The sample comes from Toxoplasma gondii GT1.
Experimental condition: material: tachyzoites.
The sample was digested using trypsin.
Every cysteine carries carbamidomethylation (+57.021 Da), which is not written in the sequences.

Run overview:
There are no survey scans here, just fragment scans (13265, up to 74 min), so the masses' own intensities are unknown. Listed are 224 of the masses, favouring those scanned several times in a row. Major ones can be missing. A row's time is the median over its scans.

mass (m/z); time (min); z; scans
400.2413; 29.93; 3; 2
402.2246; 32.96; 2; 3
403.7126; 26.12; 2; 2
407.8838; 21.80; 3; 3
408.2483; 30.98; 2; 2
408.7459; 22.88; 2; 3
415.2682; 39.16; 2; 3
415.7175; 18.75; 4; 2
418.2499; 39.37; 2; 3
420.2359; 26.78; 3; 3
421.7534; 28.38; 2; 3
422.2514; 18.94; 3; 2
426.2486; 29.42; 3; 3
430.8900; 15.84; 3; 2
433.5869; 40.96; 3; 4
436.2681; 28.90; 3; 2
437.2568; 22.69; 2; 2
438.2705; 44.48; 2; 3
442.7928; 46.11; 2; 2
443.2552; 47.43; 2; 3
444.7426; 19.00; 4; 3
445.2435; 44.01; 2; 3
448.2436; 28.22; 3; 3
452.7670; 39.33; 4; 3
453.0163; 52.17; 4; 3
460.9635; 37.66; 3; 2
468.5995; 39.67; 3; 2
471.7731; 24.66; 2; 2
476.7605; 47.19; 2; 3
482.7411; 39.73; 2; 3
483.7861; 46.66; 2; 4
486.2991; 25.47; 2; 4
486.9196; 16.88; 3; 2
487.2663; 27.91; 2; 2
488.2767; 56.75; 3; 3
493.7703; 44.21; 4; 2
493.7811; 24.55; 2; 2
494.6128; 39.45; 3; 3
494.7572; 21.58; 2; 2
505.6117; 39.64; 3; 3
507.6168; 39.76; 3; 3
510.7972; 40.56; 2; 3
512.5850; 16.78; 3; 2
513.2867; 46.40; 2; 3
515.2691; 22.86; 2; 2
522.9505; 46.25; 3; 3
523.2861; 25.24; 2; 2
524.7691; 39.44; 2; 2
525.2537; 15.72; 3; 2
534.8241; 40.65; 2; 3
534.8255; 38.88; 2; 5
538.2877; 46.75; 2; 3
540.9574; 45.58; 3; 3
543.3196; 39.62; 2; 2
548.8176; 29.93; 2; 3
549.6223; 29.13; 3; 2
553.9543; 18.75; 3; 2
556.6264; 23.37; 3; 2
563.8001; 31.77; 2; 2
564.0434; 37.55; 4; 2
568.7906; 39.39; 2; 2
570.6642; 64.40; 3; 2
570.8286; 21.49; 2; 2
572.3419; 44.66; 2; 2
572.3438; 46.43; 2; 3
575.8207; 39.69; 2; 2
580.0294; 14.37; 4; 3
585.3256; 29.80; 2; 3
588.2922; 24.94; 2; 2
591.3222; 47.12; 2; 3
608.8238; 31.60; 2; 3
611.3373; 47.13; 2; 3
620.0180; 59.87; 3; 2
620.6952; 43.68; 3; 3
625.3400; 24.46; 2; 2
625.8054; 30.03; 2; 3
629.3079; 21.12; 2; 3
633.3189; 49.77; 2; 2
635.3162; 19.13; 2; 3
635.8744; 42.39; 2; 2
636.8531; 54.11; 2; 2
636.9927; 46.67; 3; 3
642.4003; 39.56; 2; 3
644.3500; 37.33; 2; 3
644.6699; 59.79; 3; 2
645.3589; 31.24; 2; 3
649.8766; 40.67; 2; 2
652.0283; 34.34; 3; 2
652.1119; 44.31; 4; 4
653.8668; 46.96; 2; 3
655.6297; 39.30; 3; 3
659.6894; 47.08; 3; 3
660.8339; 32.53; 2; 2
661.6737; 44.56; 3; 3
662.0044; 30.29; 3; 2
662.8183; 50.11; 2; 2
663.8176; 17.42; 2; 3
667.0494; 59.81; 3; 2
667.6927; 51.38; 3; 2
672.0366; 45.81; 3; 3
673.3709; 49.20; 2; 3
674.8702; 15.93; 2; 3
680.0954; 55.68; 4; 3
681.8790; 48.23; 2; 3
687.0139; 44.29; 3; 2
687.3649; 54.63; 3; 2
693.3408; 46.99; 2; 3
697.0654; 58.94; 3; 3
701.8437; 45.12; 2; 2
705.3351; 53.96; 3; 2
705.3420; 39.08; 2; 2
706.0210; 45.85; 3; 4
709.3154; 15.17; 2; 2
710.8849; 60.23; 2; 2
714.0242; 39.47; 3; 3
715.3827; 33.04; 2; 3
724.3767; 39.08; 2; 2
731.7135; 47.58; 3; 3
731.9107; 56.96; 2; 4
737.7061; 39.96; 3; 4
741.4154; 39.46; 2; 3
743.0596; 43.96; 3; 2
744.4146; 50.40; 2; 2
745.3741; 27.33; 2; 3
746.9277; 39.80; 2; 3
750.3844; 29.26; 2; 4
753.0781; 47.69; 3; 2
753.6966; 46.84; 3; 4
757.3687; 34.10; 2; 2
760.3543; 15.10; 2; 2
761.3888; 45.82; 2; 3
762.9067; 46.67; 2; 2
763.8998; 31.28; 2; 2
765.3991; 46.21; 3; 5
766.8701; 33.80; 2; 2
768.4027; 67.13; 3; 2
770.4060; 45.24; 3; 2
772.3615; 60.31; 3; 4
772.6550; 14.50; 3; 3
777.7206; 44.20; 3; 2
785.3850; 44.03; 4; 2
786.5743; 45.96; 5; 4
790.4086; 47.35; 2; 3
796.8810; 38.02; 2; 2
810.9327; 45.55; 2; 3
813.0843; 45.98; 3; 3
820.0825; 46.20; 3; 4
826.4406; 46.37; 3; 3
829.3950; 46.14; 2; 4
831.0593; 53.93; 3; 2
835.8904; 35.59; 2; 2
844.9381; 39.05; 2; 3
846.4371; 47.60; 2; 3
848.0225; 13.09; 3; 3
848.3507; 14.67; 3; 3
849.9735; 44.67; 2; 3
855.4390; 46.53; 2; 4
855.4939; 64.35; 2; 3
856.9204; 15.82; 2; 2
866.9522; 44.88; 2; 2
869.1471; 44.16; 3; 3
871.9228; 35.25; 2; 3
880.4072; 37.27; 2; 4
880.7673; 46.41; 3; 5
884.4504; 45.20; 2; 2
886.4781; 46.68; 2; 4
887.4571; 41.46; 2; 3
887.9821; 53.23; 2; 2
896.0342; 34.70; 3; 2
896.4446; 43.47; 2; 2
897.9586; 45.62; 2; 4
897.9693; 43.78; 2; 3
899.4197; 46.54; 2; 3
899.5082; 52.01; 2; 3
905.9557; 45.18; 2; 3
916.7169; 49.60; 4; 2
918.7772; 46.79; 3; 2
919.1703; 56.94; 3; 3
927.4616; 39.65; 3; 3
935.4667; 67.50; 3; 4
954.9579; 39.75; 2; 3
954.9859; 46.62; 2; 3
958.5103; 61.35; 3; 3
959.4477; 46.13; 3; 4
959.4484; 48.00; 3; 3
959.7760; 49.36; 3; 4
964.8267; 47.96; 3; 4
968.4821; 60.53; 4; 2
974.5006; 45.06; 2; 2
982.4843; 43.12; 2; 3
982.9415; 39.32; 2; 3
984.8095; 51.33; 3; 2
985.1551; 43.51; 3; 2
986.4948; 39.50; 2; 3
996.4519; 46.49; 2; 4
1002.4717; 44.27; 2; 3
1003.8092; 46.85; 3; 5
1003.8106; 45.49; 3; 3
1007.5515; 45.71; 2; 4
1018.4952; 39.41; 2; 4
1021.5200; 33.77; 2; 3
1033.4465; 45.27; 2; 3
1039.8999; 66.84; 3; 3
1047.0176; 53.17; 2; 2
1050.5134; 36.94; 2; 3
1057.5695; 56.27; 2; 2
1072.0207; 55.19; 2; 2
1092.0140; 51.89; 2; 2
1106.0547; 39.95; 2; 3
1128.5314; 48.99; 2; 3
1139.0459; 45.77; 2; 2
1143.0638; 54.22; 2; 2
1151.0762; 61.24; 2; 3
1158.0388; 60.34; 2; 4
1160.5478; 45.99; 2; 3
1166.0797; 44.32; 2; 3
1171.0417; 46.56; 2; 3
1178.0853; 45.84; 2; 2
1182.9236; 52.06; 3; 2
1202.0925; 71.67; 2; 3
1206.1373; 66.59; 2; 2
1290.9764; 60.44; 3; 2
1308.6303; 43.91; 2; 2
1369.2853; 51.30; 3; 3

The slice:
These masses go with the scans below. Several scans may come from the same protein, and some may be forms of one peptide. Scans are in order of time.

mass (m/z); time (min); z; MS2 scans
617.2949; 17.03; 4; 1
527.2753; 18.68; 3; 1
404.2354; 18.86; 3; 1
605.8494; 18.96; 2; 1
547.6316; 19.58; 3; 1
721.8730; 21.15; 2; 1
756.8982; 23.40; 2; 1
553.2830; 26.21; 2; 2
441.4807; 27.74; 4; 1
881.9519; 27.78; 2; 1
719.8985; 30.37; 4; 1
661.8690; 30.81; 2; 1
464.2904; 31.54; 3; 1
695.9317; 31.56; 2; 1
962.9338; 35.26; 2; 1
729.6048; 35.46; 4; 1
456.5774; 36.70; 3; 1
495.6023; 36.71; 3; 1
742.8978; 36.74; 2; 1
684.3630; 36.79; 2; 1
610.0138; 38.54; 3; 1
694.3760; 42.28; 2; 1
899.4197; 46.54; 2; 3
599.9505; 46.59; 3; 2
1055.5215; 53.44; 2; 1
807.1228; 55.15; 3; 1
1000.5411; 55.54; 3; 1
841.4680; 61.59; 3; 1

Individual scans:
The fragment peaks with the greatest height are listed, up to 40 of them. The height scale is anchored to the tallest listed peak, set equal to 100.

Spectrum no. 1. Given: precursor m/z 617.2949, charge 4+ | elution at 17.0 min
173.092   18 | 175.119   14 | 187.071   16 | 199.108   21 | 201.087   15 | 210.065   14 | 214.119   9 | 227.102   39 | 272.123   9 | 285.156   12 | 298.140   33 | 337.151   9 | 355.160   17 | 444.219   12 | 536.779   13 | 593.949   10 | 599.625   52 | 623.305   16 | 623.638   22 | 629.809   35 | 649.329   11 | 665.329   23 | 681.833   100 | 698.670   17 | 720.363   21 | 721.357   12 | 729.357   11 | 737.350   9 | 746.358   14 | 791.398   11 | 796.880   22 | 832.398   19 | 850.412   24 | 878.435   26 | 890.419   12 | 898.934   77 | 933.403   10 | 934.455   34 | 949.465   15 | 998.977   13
Putative peptide: EAATPEAPGGQQAGEGKPSGDAERR
Match confidence: 99%
Assigned peaks:
mz,ion
175.119,y1
444.219,y8^2
536.779,y10^2
629.809,y12^2
665.329,y13^2
729.357,y14^2
850.412,y17^2
898.934,y18^2
599.625,y18^3
934.455,y19^2
623.305,y19^3
998.977,y20^2
698.670,y21^3
201.087,b2
272.123,b3
890.419,y18-17^2
355.160,b4-18
173.092,a2
187.071,GE internal
199.108,TP internal
227.102,PE internal
298.140,PEA internal
623.638,y19^3+i

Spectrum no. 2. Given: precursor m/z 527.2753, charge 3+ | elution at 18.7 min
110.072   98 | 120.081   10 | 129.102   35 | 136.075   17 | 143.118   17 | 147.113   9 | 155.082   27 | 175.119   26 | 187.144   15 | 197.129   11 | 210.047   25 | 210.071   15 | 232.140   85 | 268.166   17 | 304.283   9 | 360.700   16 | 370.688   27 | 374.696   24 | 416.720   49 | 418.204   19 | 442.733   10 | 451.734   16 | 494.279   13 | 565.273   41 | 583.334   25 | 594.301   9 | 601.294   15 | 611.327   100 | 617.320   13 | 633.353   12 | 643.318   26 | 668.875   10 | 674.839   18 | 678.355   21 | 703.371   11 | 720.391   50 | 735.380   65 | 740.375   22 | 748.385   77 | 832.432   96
Putative peptide: RPAASQHPGLFADGR
Match confidence: 99%
Assigned peaks:
mz,ion
175.119,y1
232.140,y2
418.204,y4
565.273,y5
678.355,y6
735.380,y7
832.432,y8
416.720,y8^2
611.327,b6
748.385,b7
374.696,b7^2
451.734,b9^2
674.839,b13^2
594.301,b6-17
442.733,b9-18^2
583.334,a6
720.391,a7
155.082,PG internal
268.166,PGL internal
601.294,PGLFAD internal
110.072,H immonium
120.081,F immonium

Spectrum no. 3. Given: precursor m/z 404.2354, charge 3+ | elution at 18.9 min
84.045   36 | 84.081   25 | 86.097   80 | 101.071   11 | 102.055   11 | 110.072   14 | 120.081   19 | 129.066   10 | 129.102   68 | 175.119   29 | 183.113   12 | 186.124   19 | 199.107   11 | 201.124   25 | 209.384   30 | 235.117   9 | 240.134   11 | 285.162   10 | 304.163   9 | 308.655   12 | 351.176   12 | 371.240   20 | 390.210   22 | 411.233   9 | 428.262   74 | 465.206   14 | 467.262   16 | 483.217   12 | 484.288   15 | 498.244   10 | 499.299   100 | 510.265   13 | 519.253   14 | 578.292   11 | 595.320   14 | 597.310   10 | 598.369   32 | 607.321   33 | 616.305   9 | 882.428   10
Putative peptide: EKNLQVAGPVR
Match confidence: 99%
Assigned peaks:
mz,ion
175.119,y1
371.240,y3
186.124,y3^2
428.262,y4
499.299,y5
598.369,y6
411.233,y4-17
240.134,b2-18
467.262,b4-18
595.320,b5-18
102.055,a1
129.066,AG internal
484.288,KNLQ internal
84.045,E-18 immonium
84.081,K-17 immonium
86.097,L/I immonium
101.071,Q immonium
Likely interfering peptide: VNHFVPEAGSR (3+, m/z 404.88): b3 351.176, y4 390.210, b4 498.244, y5 519.253, y6 616.305

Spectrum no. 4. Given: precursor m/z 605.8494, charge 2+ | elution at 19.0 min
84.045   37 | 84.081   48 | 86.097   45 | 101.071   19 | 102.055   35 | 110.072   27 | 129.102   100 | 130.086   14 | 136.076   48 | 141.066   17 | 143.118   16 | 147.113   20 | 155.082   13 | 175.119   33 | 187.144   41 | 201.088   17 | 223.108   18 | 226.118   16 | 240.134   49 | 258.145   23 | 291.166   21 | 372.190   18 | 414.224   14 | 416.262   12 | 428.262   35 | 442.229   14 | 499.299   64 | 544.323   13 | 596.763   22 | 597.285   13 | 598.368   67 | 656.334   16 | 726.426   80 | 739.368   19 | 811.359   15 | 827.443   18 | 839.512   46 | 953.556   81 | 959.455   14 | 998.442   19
Same neutral mass as scan 3, at another charge and at about the same time. Recurring here: that scan's y1, y4, y5 and y6.
Putative peptide: EKNLQVAGPVR
Match confidence: 99%
Assigned peaks:
mz,ion
175.119,y1
428.262,y4
499.299,y5
598.368,y6
726.426,y7
839.512,y8
953.556,y9
258.145,b2
372.190,b3
240.134,b2-18
102.055,a1
155.082,GP internal
226.118,AGP internal
84.045,E-18 immonium
84.081,K-17 immonium
86.097,L/I immonium
101.071,Q immonium

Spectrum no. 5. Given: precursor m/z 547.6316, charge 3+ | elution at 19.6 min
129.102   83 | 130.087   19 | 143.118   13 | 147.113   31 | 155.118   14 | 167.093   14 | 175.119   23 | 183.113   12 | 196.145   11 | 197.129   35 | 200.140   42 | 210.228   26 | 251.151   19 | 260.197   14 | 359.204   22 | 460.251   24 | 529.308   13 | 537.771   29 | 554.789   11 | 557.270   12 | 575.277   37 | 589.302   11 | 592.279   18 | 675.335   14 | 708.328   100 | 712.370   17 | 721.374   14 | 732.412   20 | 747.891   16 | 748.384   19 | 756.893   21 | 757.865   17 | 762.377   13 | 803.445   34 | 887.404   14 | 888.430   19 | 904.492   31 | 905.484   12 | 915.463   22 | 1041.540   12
Putative peptide: KAAVETHTAAQCILK
Match confidence: 99%
Assigned peaks:
mz,ion
147.113,y1
260.197,y2
732.412,y6
803.445,y7
904.492,y8
721.374,y13^2
756.893,y14^2
200.140,b2
554.789,b11^2
747.891,b14^2
129.102,y1-18
130.087,y1-17
712.370,y13-18^2
748.384,y14-17^2
183.113,b2-17

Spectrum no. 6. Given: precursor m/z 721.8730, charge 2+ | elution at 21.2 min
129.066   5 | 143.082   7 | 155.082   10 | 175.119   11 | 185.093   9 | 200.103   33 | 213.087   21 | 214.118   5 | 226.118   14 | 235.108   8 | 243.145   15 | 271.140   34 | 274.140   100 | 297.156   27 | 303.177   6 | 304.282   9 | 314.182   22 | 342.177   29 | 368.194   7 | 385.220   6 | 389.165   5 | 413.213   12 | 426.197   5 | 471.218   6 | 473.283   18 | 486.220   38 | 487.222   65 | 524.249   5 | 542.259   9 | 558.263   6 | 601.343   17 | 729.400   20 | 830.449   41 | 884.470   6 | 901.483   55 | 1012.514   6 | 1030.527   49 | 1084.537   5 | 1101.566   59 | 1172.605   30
Putative peptide: AGAAAAEATQQGLQR
Match confidence: 99%
Assigned peaks:
mz,ion
175.119,y1
303.177,y2
473.283,y4
601.343,y5
729.400,y6
830.449,y7
901.483,y8
1030.527,y9
1101.566,y10
1172.605,y11
129.066,b2
200.103,b3
271.140,b4
342.177,b5
413.213,b6
542.259,b7
1012.514,y9-18
1084.537,y10-17
524.249,b7-18
243.145,a4
314.182,a5
385.220,a6
143.082,AA internal
214.118,AAA internal

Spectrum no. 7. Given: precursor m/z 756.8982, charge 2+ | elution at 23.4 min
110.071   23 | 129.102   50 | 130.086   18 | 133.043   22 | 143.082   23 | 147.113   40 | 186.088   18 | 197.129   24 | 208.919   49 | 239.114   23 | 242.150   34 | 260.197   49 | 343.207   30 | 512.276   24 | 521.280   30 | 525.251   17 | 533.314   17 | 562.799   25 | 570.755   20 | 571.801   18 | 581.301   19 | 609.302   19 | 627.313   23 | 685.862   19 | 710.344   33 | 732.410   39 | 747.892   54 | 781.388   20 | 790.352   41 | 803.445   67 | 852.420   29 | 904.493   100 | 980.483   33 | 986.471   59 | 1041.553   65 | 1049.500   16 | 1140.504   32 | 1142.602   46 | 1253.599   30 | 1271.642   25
Relative to scan 5, this peptide measures about 128.09 Da lighter. The peaks in common include scan 5's y1, y2, y6, y7 and y8.
Putative peptide: AAVETHTAAQCILK
Match confidence: 99%
Assigned peaks:
mz,ion
147.113,y1
260.197,y2
533.314,y4
732.410,y6
803.445,y7
904.493,y8
1041.553,y9
521.280,y9^2
1142.602,y10
571.801,y10^2
1271.642,y11
685.862,y12^2
143.082,b2
242.150,b3
609.302,b6
710.344,b7
781.388,b8
852.420,b9
980.483,b10
1140.504,b11
570.755,b11^2
1253.599,b12
129.102,y1-18
130.086,y1-17
512.276,y9-18^2
562.799,y10-18^2
581.301,a6
747.892,precursor-18^2
239.114,TH internal
110.071,H immonium
133.043,C(cam) immonium

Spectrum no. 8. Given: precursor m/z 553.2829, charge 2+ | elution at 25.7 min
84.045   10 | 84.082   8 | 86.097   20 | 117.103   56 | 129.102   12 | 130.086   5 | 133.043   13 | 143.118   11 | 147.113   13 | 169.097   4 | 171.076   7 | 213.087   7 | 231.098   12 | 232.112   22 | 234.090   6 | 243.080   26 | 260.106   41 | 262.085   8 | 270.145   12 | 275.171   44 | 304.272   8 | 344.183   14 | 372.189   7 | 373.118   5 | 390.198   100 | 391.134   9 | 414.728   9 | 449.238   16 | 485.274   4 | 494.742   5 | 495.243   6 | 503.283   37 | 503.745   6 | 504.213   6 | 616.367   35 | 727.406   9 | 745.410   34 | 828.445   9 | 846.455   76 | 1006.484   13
Putative peptide: VCTELIN[Deamidated]GAK
Match confidence: 99%
Assigned peaks:
mz,ion
147.113,y1
275.171,y3
390.198,y4
503.283,y5
616.367,y6
745.410,y7
846.455,y8
1006.484,y9
503.745,y9^2
260.106,b2
129.102,y1-18
130.086,y1-17
372.189,y4-18
828.445,y8-18
414.728,y8-18^2
494.742,y9-18^2
232.112,a2
213.087,TE-18 internal
231.098,TE internal
234.090,CT-28 internal
262.085,CT internal
344.183,TEL internal
504.213,CTEL internal
84.045,E-18 immonium
84.082,K-17 immonium
86.097,L/I immonium
133.043,C(cam) immonium
495.243,y9-18^2+i

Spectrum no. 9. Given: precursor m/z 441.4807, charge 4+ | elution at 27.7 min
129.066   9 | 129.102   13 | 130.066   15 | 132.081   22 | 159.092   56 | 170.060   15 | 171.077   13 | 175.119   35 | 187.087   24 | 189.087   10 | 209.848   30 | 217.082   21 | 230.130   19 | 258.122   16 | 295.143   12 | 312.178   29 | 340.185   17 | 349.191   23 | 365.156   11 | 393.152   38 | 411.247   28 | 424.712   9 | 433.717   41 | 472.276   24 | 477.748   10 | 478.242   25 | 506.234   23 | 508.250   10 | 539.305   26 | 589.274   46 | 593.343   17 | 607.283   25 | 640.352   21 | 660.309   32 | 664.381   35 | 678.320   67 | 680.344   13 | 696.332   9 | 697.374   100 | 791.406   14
Putative peptide: EGSHITAIAWGTQVHR
Match confidence: 99%
Assigned peaks:
mz,ion
175.119,y1
312.178,y2
411.247,y3
539.305,y4
640.352,y5
697.374,y6
349.191,y6^2
477.748,y8^2
696.332,b7
680.344,y6-17
340.185,y6-18^2
433.717,y7-17^2
393.152,b4-18
506.234,b5-18
607.283,b6-18
678.320,b7-18
791.406,b8-18
230.130,AW-28 internal
258.122,AW internal
159.092,W immonium

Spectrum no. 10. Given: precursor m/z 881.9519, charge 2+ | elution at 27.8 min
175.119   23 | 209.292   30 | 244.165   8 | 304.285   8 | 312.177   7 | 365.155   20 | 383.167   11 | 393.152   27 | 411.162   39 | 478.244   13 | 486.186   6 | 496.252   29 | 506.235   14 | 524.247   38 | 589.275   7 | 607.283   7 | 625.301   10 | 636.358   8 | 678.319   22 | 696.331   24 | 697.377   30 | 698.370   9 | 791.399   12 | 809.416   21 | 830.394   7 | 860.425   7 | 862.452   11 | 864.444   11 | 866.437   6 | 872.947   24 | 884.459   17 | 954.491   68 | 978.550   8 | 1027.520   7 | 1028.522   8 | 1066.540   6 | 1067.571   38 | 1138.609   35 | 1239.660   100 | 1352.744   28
The same neutral mass as scan 9, at another charge and at about the same time. Recurring here: scan 9's b7, y1, y2 and y6.
Putative peptide: EGSHITAIAWGTQVHR
Match confidence: 99%
Assigned peaks:
mz,ion
175.119,y1
312.177,y2
697.377,y6
954.491,y8
1067.571,y9
1138.609,y10
1239.660,y11
1352.744,y12
411.162,b4
524.247,b5
625.301,b6
696.331,b7
809.416,b8
1066.540,b10
866.437,y7-17
393.152,b4-18
506.235,b5-18
607.283,b6-18
678.319,b7-18
791.399,b8-18
862.452,b9-18
383.167,a4
496.252,a5
872.947,precursor-18^2

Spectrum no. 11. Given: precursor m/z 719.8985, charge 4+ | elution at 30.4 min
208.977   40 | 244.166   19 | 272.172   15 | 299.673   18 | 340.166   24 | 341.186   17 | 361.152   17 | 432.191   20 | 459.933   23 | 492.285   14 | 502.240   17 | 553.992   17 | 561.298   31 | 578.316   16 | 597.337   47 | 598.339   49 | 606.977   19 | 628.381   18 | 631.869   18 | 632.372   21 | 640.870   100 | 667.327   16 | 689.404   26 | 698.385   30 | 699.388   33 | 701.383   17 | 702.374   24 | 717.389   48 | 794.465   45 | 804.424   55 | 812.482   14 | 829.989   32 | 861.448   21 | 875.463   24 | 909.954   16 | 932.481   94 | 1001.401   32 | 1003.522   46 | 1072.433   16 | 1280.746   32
Putative peptide: KSEALVRPAAVSAPPLASQAGASGVSTTPR
Match confidence: 90%
Assigned peaks:
mz,ion
272.172,y2
561.298,y5
717.389,y7
804.424,y8
875.463,y9
932.481,y10
1003.522,y11
1280.746,b13
640.870,b13^2
689.404,b14^2
459.933,b14^3
492.285,b15^3
794.465,b16^2
829.989,b17^2
699.388,y7-18
631.869,b13-18^2
632.372,b13-18^2+i

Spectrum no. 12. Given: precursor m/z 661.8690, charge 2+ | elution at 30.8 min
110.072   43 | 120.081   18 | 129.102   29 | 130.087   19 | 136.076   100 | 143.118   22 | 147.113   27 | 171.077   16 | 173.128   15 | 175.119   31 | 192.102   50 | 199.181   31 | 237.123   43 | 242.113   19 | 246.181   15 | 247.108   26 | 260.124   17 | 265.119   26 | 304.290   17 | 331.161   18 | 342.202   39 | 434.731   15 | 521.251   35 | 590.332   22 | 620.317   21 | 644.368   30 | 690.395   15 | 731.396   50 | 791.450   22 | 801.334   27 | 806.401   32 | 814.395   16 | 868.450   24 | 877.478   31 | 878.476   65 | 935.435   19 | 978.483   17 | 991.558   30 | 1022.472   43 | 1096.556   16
Putative peptide: LIDLHSPSDVVK
Match confidence: 99%
Assigned peaks:
mz,ion
147.113,y1
246.181,y2
644.368,y6
731.396,y7
868.450,y8
434.731,y8^2
1096.556,y10
342.202,b3
978.483,b9
129.102,y1-18
130.087,y1-17
199.181,a2
110.072,H immonium

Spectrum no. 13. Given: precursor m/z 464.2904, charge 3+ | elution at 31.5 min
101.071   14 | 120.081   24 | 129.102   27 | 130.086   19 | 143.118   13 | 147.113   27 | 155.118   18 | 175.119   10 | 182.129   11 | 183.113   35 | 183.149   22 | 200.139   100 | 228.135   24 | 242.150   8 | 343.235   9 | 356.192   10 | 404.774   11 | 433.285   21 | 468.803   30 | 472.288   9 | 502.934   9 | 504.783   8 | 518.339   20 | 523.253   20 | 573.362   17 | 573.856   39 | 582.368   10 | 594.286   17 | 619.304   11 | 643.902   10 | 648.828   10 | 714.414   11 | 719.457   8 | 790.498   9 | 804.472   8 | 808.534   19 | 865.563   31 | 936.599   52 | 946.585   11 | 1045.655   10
Putative peptide: NLQVAGPVRLPVK
Match confidence: 99%
Assigned peaks:
mz,ion
147.113,y1
343.235,y3
808.534,y7
404.774,y7^2
865.563,y8
433.285,y8^2
936.599,y9
468.803,y9^2
518.339,y10^2
582.368,y11^2
228.135,b2
356.192,b3
129.102,y1-18
130.086,y1-17
573.856,y11-17^2
200.139,a2
242.150,LQ internal
101.071,Q immonium

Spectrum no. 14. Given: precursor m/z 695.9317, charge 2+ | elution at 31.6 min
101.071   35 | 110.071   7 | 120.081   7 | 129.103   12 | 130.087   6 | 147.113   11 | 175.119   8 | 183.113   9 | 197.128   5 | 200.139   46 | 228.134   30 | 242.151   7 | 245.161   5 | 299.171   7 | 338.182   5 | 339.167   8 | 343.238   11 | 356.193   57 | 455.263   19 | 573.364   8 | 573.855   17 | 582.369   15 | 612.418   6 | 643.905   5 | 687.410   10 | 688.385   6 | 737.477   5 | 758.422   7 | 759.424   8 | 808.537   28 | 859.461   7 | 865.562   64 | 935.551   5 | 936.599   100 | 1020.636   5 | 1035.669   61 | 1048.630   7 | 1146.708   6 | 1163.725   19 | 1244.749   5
The same neutral mass as scan 13, in a different charge state and at about the same time. Shared peaks include that scan's b2, b3, y1, y3, y7, y8, y9 and y11^2.
Putative peptide: NLQVAGPVRLPVK
Match confidence: 99%
Assigned peaks:
mz,ion
147.113,y1
343.238,y3
612.418,y5
808.537,y7
865.562,y8
936.599,y9
1035.669,y10
1163.725,y11
582.369,y11^2
228.134,b2
356.193,b3
455.263,b4
935.551,b9
1048.630,b10
1244.749,b12
129.103,y1-18
130.087,y1-17
1146.708,y11-17
573.855,y11-17^2
338.182,b3-18
339.167,b3-17
200.139,a2
1020.636,a10
687.410,precursor-17^2
197.128,PV internal
242.151,LQ internal
299.171,QVA internal
101.071,Q immonium

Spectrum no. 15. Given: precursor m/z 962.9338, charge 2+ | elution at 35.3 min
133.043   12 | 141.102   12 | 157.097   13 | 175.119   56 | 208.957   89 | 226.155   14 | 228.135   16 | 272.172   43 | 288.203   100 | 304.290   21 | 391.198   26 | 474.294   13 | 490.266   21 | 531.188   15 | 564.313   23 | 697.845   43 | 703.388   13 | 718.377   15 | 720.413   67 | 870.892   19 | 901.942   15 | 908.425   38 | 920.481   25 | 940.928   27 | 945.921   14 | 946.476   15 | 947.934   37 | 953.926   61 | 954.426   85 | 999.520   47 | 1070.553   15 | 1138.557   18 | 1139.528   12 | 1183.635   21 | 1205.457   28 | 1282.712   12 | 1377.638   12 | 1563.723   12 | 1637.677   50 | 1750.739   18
Putative peptide: SPCGEGTNTWDRFELR
Match confidence: 90%
Assigned peaks:
mz,ion
175.119,y1
288.203,y2
564.313,y4
720.413,y5
697.845,y11^2
870.892,y14^2
531.188,b5
1205.457,b11
1637.677,b14
1750.739,b15
703.388,y5-17
1563.723,y13-17
157.097,a2
953.926,precursor-18^2
954.426,precursor-17^2
133.043,C(cam) immonium

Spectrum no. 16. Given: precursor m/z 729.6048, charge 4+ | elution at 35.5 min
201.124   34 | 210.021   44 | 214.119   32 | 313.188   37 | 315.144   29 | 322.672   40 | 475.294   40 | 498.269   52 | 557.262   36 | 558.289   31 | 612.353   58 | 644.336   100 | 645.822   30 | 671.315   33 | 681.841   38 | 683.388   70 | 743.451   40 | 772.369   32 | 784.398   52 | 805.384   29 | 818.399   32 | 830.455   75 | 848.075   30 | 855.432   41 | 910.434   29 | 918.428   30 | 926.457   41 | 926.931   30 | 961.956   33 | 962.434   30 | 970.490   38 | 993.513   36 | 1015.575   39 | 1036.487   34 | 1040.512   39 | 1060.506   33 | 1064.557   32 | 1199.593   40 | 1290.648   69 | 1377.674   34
Putative peptide: STWGAVGHGGLYHSQSPEAYFAHASGLK
Match confidence: 90%
Assigned peaks:
mz,ion
475.294,y5
612.353,y6
683.388,y7
830.455,y8
993.513,y9
1064.557,y10
1290.648,y12
645.822,y12^2
1377.674,y13
1060.506,y20^2
910.434,b10
961.956,b19^2
315.144,WGA internal

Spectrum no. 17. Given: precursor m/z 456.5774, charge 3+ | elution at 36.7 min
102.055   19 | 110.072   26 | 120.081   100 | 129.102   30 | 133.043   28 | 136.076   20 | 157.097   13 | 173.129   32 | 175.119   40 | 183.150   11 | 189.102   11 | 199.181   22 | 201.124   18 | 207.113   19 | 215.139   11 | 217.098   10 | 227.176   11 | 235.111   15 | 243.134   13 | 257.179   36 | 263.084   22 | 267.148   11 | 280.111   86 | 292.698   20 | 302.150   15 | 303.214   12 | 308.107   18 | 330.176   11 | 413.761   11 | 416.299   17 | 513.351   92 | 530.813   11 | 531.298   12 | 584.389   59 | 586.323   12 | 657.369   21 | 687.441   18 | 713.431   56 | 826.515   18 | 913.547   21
Putative peptide: CFFSLEAPIKR
Match confidence: 99%
Assigned peaks:
mz,ion
175.119,y1
303.214,y2
416.299,y3
513.351,y4
257.179,y4^2
584.389,y5
292.698,y5^2
713.431,y6
826.515,y7
413.761,y7^2
913.547,y8
530.813,y9^2
308.107,b2
133.043,a1
280.111,a2
173.129,SL-28 internal
201.124,SL internal
215.139,LE-28 internal
243.134,LE internal
102.055,E immonium
120.081,F immonium

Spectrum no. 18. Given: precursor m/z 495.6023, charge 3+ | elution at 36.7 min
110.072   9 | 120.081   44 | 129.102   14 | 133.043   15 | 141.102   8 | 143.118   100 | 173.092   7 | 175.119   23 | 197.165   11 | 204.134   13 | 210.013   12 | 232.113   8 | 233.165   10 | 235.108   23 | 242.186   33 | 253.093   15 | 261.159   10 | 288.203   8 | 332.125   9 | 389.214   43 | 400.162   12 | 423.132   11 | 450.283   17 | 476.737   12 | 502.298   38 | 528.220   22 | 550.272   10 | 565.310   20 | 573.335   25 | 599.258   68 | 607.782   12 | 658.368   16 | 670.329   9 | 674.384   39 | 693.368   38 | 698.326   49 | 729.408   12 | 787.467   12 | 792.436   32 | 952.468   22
Putative peptide: DHFQAVITAIGQGK
Match confidence: 99%
Assigned peaks:
mz,ion
204.134,y2
389.214,y4
502.298,y5
573.335,y6
674.384,y7
787.467,y8
253.093,b2
400.162,b3
528.220,b4
599.258,b5
698.326,b6
129.102,y1-18
670.329,a6
173.092,TA internal
110.072,H immonium
120.081,F immonium

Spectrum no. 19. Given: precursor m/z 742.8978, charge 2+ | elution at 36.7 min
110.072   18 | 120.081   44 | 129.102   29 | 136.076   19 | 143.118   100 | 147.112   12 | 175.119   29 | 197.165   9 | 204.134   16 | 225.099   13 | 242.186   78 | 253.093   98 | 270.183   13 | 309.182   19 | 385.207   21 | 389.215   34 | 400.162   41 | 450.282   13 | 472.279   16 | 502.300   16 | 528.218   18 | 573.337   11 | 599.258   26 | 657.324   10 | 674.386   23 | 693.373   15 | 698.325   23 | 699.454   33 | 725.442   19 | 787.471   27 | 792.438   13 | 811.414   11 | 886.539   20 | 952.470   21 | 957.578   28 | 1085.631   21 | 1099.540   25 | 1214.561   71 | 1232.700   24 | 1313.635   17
Same neutral mass as scan 18, at another charge and at about the same time. Shared peaks include that scan's b5, b6, y2, y4, y5, y6, y7 and y8.
Putative peptide: DHFQAVITAIGQGK
Match confidence: 99%
Assigned peaks:
mz,ion
147.112,y1
204.134,y2
389.215,y4
502.300,y5
573.337,y6
674.386,y7
787.471,y8
886.539,y9
957.578,y10
1085.631,y11
1232.700,y12
253.093,b2
400.162,b3
528.218,b4
599.258,b5
698.325,b6
811.414,b7
129.102,y1-18
225.099,a2
110.072,H immonium
120.081,F immonium

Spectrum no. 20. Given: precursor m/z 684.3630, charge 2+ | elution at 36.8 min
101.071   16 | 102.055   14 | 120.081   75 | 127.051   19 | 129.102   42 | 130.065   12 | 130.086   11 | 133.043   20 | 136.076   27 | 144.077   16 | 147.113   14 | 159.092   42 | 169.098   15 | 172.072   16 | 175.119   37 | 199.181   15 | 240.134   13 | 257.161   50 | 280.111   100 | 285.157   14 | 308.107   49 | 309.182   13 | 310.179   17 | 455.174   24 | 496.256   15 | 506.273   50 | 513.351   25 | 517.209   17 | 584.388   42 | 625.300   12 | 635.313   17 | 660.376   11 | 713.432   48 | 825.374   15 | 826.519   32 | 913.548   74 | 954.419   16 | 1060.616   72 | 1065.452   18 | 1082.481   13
Same neutral mass as scan 17, in a different charge state and at about the same time. The peaks in common include that scan's b2, y1, y4, y5, y6, y7 and y8.
Putative peptide: CFFSLEAPIKR
Match confidence: 99%
Assigned peaks:
mz,ion
175.119,y1
513.351,y4
584.388,y5
713.432,y6
826.519,y7
913.548,y8
1060.616,y9
308.107,b2
455.174,b3
133.043,a1
280.111,a2
169.098,AP internal
102.055,E immonium
120.081,F immonium

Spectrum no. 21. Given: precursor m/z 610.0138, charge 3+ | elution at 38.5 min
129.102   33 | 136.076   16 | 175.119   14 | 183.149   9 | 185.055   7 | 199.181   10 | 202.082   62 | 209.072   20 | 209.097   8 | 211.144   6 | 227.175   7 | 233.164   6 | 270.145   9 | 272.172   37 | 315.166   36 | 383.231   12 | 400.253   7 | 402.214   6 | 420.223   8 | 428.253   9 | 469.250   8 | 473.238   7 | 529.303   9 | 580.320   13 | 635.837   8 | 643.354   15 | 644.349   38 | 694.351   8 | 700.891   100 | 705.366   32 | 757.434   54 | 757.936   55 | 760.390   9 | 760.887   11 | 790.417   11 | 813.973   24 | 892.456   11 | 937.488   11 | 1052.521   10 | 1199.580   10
Putative peptide: SNLILQNIARPAGFTGR
Match confidence: 90%
Assigned peaks:
mz,ion
175.119,y1
705.366,y7
580.320,y11^2
644.349,y12^2
700.891,y13^2
757.434,y14^2
813.973,y15^2
202.082,b2
315.166,b3
428.253,b4
635.837,y12-17^2
185.055,b2-17
400.253,a4
199.181,LI-28 internal
227.175,LI internal
757.936,y14^2+i

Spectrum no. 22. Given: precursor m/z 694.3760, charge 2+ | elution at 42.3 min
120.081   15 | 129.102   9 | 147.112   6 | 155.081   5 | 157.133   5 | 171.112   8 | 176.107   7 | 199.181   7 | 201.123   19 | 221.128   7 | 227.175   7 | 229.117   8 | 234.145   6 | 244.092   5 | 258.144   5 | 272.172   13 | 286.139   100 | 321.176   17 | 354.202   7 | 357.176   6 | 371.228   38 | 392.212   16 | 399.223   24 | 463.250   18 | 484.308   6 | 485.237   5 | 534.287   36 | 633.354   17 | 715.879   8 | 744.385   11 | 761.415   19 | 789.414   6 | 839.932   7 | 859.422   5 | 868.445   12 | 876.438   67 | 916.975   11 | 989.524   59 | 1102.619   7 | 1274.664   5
Putative peptide: LGDILDQVAAASSK
Match confidence: 99%
Assigned peaks:
mz,ion
147.112,y1
234.145,y2
321.176,y3
392.212,y4
463.250,y5
534.287,y6
633.354,y7
761.415,y8
876.438,y9
989.524,y10
1274.664,y13
171.112,b2
286.139,b3
399.223,b4
129.102,y1-18
744.385,y8-17
859.422,y9-17
258.144,a3
371.228,a4
199.181,IL-28 internal
201.123,DI-28 internal
227.175,IL internal
229.117,DI internal
244.092,DQ internal
357.176,LDQ internal

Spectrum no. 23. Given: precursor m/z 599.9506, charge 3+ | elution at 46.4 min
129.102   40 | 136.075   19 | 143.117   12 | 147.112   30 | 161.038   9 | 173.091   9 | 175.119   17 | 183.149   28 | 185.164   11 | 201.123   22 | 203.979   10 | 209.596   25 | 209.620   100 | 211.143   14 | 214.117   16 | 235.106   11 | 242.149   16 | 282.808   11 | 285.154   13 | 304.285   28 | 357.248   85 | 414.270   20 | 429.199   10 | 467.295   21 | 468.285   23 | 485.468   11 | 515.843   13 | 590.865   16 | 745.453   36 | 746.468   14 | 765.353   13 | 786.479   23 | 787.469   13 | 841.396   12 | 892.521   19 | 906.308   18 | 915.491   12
Putative peptide: IGEECDSDFFLQPLK
Match confidence: 90%
Assigned peaks:
mz,ion
147.112,y1
357.248,y3
745.453,y6
892.521,y7
429.199,b4
906.308,b8
129.102,y1-18
467.295,y4-18
468.285,y4-17
143.117,a2

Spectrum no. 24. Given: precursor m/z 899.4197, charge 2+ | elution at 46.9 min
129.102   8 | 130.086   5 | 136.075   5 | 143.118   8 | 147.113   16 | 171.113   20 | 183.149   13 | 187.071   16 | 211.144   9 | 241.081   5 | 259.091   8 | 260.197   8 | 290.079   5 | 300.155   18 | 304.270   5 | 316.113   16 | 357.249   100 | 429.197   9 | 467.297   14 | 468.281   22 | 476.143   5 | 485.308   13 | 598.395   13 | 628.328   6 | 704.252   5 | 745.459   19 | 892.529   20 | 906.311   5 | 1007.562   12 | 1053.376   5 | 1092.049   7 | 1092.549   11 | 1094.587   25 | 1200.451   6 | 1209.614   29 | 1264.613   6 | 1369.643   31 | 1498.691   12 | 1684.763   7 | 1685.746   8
The same neutral mass as scan 23, at another charge and at about the same time. The peaks in common include that scan's b4, b8, y1, y3, y6 and y7.
Putative peptide: IGEECDSDFFLQPLK
Match confidence: 99%
Assigned peaks:
mz,ion
147.113,y1
260.197,y2
357.249,y3
485.308,y4
598.395,y5
745.459,y6
892.529,y7
1007.562,y8
1094.587,y9
1209.614,y10
1369.643,y11
1498.691,y12
1684.763,y14
171.113,b2
300.155,b3
429.197,b4
704.252,b6
906.311,b8
1053.376,b9
1200.451,b10
129.102,y1-18
130.086,y1-17
467.297,y4-18
468.281,y4-17
143.118,a2
183.149,PL-28 internal
187.071,GE internal
211.144,PL internal
241.081,EE-18 internal
259.091,EE internal
290.079,EC internal
316.113,GEE internal
476.143,GEEC internal

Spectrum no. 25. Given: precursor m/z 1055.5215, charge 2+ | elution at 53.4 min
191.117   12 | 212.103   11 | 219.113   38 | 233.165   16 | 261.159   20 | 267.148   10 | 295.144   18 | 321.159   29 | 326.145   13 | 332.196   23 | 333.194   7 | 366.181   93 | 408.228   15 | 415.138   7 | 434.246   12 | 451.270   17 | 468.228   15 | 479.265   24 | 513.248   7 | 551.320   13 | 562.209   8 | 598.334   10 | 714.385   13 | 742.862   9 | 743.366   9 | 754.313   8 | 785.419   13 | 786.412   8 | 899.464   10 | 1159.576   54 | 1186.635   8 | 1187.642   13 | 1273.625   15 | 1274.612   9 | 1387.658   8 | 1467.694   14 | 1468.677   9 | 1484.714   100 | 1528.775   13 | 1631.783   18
Putative peptide: FAFLFPNNPYNAYYQLK
Match confidence: 99%
Assigned peaks:
mz,ion
551.320,y4
714.385,y5
785.419,y6
899.464,y7
1159.576,y9
1273.625,y10
1387.658,y11
1484.714,y12
742.862,y12^2
1631.783,y13
219.113,b2
366.181,b3
479.265,b4
1467.694,y12-17
191.117,a2
451.270,a4
212.103,PN internal
233.165,FL-28 internal
261.159,FL internal
326.145,PNN internal
332.196,AFL internal
408.228,FLF internal
743.366,y12^2+i

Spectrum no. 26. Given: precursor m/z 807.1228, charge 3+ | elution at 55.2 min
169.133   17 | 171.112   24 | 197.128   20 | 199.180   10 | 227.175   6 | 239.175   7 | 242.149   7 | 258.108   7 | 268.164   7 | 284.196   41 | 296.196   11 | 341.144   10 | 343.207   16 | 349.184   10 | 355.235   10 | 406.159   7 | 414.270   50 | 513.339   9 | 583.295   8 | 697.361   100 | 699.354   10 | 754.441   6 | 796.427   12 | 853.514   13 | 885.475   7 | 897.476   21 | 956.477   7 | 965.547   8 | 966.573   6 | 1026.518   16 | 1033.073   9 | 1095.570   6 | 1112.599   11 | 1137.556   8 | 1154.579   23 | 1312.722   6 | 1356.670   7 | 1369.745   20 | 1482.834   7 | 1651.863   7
Putative peptide: AVLAPVVSAELGSLFSEHVVPGLK
Match confidence: 90%
Other contenders: ILGAGAASIVIQAVQETVPQEPAR picked at isotope +1 [5%]
More than one peptide fits the precursor and some of the fragments.
Assigned peaks, assuming the first:
mz,ion
414.270,y4
513.339,y5
965.547,y9
1112.599,y10
1312.722,y12
1369.745,y13
1482.834,y14
885.475,y17^2
1033.073,y20^2
171.112,b2
284.196,b3
355.235,b4
268.164,APV internal
296.196,PVV internal

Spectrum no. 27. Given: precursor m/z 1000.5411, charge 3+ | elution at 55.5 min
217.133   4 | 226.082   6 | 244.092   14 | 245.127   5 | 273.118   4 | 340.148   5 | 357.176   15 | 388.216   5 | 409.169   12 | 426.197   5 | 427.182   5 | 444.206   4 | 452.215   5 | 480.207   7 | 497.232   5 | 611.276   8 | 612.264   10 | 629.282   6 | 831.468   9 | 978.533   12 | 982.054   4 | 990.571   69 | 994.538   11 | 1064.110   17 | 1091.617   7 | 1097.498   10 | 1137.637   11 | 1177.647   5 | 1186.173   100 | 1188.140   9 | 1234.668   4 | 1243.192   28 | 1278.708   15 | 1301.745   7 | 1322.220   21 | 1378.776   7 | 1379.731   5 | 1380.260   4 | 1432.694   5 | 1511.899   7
Putative peptide: QDLSANPFFPSQRPLPLLFGSAVQTLR
Match confidence: 99%
Assigned peaks:
mz,ion
831.468,y8
978.533,y9
1091.617,y10
1301.745,y12
1511.899,y14
990.571,y18^2
1064.110,y19^2
1137.637,y20^2
1186.173,y21^2
1243.192,y22^2
1278.708,y23^2
1322.220,y24^2
1378.776,y25^2
244.092,b2
357.176,b3
444.206,b4
629.282,b6
982.054,y18-17^2
1177.647,y21-17^2
1234.668,y22-17^2
226.082,b2-18
340.148,b3-17
426.197,b4-18
427.182,b4-17
497.232,b5-18
611.276,b6-18
612.264,b6-17
994.538,precursor-18^3
217.133,PF-28 internal
245.127,PF internal
273.118,SAN internal

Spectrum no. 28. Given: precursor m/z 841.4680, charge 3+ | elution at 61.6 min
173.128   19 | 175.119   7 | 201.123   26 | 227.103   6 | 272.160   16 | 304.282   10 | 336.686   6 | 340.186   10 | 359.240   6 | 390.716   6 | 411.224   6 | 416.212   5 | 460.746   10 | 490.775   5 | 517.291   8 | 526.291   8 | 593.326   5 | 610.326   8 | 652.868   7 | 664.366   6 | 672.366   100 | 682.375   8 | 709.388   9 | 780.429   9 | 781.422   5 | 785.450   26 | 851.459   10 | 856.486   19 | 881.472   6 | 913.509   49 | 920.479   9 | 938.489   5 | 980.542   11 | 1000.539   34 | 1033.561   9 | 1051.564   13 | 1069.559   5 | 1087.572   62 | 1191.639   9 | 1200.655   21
Putative peptide: SLAPELAAQVAASLISSGALPSEALR
Match confidence: 99%
Assigned peaks:
mz,ion
175.119,y1
359.240,y3
672.366,y6
336.686,y6^2
785.450,y7
856.486,y8
913.509,y9
1000.539,y10
1087.572,y11
1200.655,y12
201.123,b2
272.160,b3
682.375,b7
881.472,b9
980.542,b10
1069.559,y11-18
593.326,b6-18
664.366,b7-18
1033.561,b11-18
1191.639,b13-18
173.128,a2
227.103,PE internal
340.186,PEL internal
411.224,LAPE internal

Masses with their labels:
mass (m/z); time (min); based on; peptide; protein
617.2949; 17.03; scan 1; EAATPEAPGGQQAGEGKPSGDAERR; Uncharacterized protein (S7V1S4)
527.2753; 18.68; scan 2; RPAASQHPGLFADGR; Uncharacterized protein (S7V1S4)
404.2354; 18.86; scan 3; EKNLQVAGPVR; Ribosomal protein RPS20 (S7UL41)
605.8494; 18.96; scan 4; EKNLQVAGPVR; Ribosomal protein RPS20 (S7UL41)
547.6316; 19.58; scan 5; KAAVETHTAAQCILK; Eukaryotic translation initiation factor 3 subunit E (A0A125YQR1)
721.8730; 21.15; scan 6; AGAAAAEATQQGLQR; Surp module domain-containing protein (S7W9J0)
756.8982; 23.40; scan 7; AAVETHTAAQCILK; Eukaryotic translation initiation factor 3 subunit E (A0A125YQR1)
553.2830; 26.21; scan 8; VCTELIN[Deamidated]GAK; Ribosomal protein RPS20 (S7UL41)
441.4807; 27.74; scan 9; EGSHITAIAWGTQVHR; 3-methyl-2-oxobutanoate dehydrogenase (2-methylpropanoyl-transferring) (A0A125YX30)
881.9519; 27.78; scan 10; EGSHITAIAWGTQVHR; 3-methyl-2-oxobutanoate dehydrogenase (2-methylpropanoyl-transferring) (A0A125YX30)
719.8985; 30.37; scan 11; KSEALVRPAAVSAPPLASQAGASGVSTTPR; Uncharacterized protein (S7V1S4)
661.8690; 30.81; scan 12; LIDLHSPSDVVK; Ribosomal protein RPS20 (S7UL41)
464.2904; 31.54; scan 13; NLQVAGPVRLPVK; Ribosomal protein RPS20 (S7UL41)
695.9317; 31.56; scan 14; NLQVAGPVRLPVK; Ribosomal protein RPS20 (S7UL41)
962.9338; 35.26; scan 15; SPCGEGTNTWDRFELR; Ribosomal protein RPS20 (S7UL41)
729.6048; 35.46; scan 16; STWGAVGHGGLYHSQSPEAYFAHASGLK; 3-methyl-2-oxobutanoate dehydrogenase (2-methylpropanoyl-transferring) (A0A125YX30)
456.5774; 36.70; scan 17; CFFSLEAPIKR; 3-methyl-2-oxobutanoate dehydrogenase (2-methylpropanoyl-transferring) (A0A125YX30)
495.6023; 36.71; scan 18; DHFQAVITAIGQGK; Eukaryotic translation initiation factor 3 subunit E (A0A125YQR1)
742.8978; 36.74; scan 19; DHFQAVITAIGQGK; Eukaryotic translation initiation factor 3 subunit E (A0A125YQR1)
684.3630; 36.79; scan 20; CFFSLEAPIKR; 3-methyl-2-oxobutanoate dehydrogenase (2-methylpropanoyl-transferring) (A0A125YX30)
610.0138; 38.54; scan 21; SNLILQNIARPAGFTGR; Eukaryotic translation initiation factor 3 subunit E (A0A125YQR1)
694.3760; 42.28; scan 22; LGDILDQVAAASSK; Eukaryotic translation initiation factor 3 subunit E (A0A125YQR1)
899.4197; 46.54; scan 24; IGEECDSDFFLQPLK; Eukaryotic translation initiation factor 3 subunit E (A0A125YQR1)
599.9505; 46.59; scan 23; IGEECDSDFFLQPLK; Eukaryotic translation initiation factor 3 subunit E (A0A125YQR1)
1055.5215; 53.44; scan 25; FAFLFPNNPYNAYYQLK; Surp module domain-containing protein (S7W9J0)
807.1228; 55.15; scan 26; AVLAPVVSAELGSLFSEHVVPGLK; Uncharacterized protein (S7V1S4)
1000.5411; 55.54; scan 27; QDLSANPFFPSQRPLPLLFGSAVQTLR; Uncharacterized protein (S7V1S4)
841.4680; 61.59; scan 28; SLAPELAAQVAASLISSGALPSEALR; Uncharacterized protein (S7V1S4)

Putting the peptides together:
- Scans 1, 2, 11, 26, 27 and 28: 6 peptides of Uncharacterized protein (TGGT1_219710, S7V1S4). These scans cover residues 481-495, 719-745, 809-833, 1109-1138, 1418-1443 and 1466-1489 of its 1893 residues.
- Scans 3, 4, 8, 12, 13, 14 and 15: 5 peptides of Ribosomal protein RPS20 (TGGT1_223050, S7UL41). These scans cover residues 149-173, 182-197 and 202-213 of its 233 residues.
- Scans 5, 7, 18, 19, 21, 22, 23 and 24: 6 peptides of Eukaryotic translation initiation factor 3 subunit E (TGGT1_273520, A0A125YQR1). These scans cover residues 244-272, 366-379, 409-423 and 509-525 of its 601 residues.
- Scans 6 and 25: 2 peptides of Surp module domain-containing protein (TGGT1_246500, S7W9J0). These scans cover residues 72-88 and 422-436 of its 658 residues.
- Scans 9, 10, 16, 17 and 20: 3 peptides of 3-methyl-2-oxobutanoate dehydrogenase (2-methylpropanoyl-transferring) (TGGT1_314400, A0A125YX30). These scans cover residues 216-243, 300-315 and 380-390 of its 423 residues.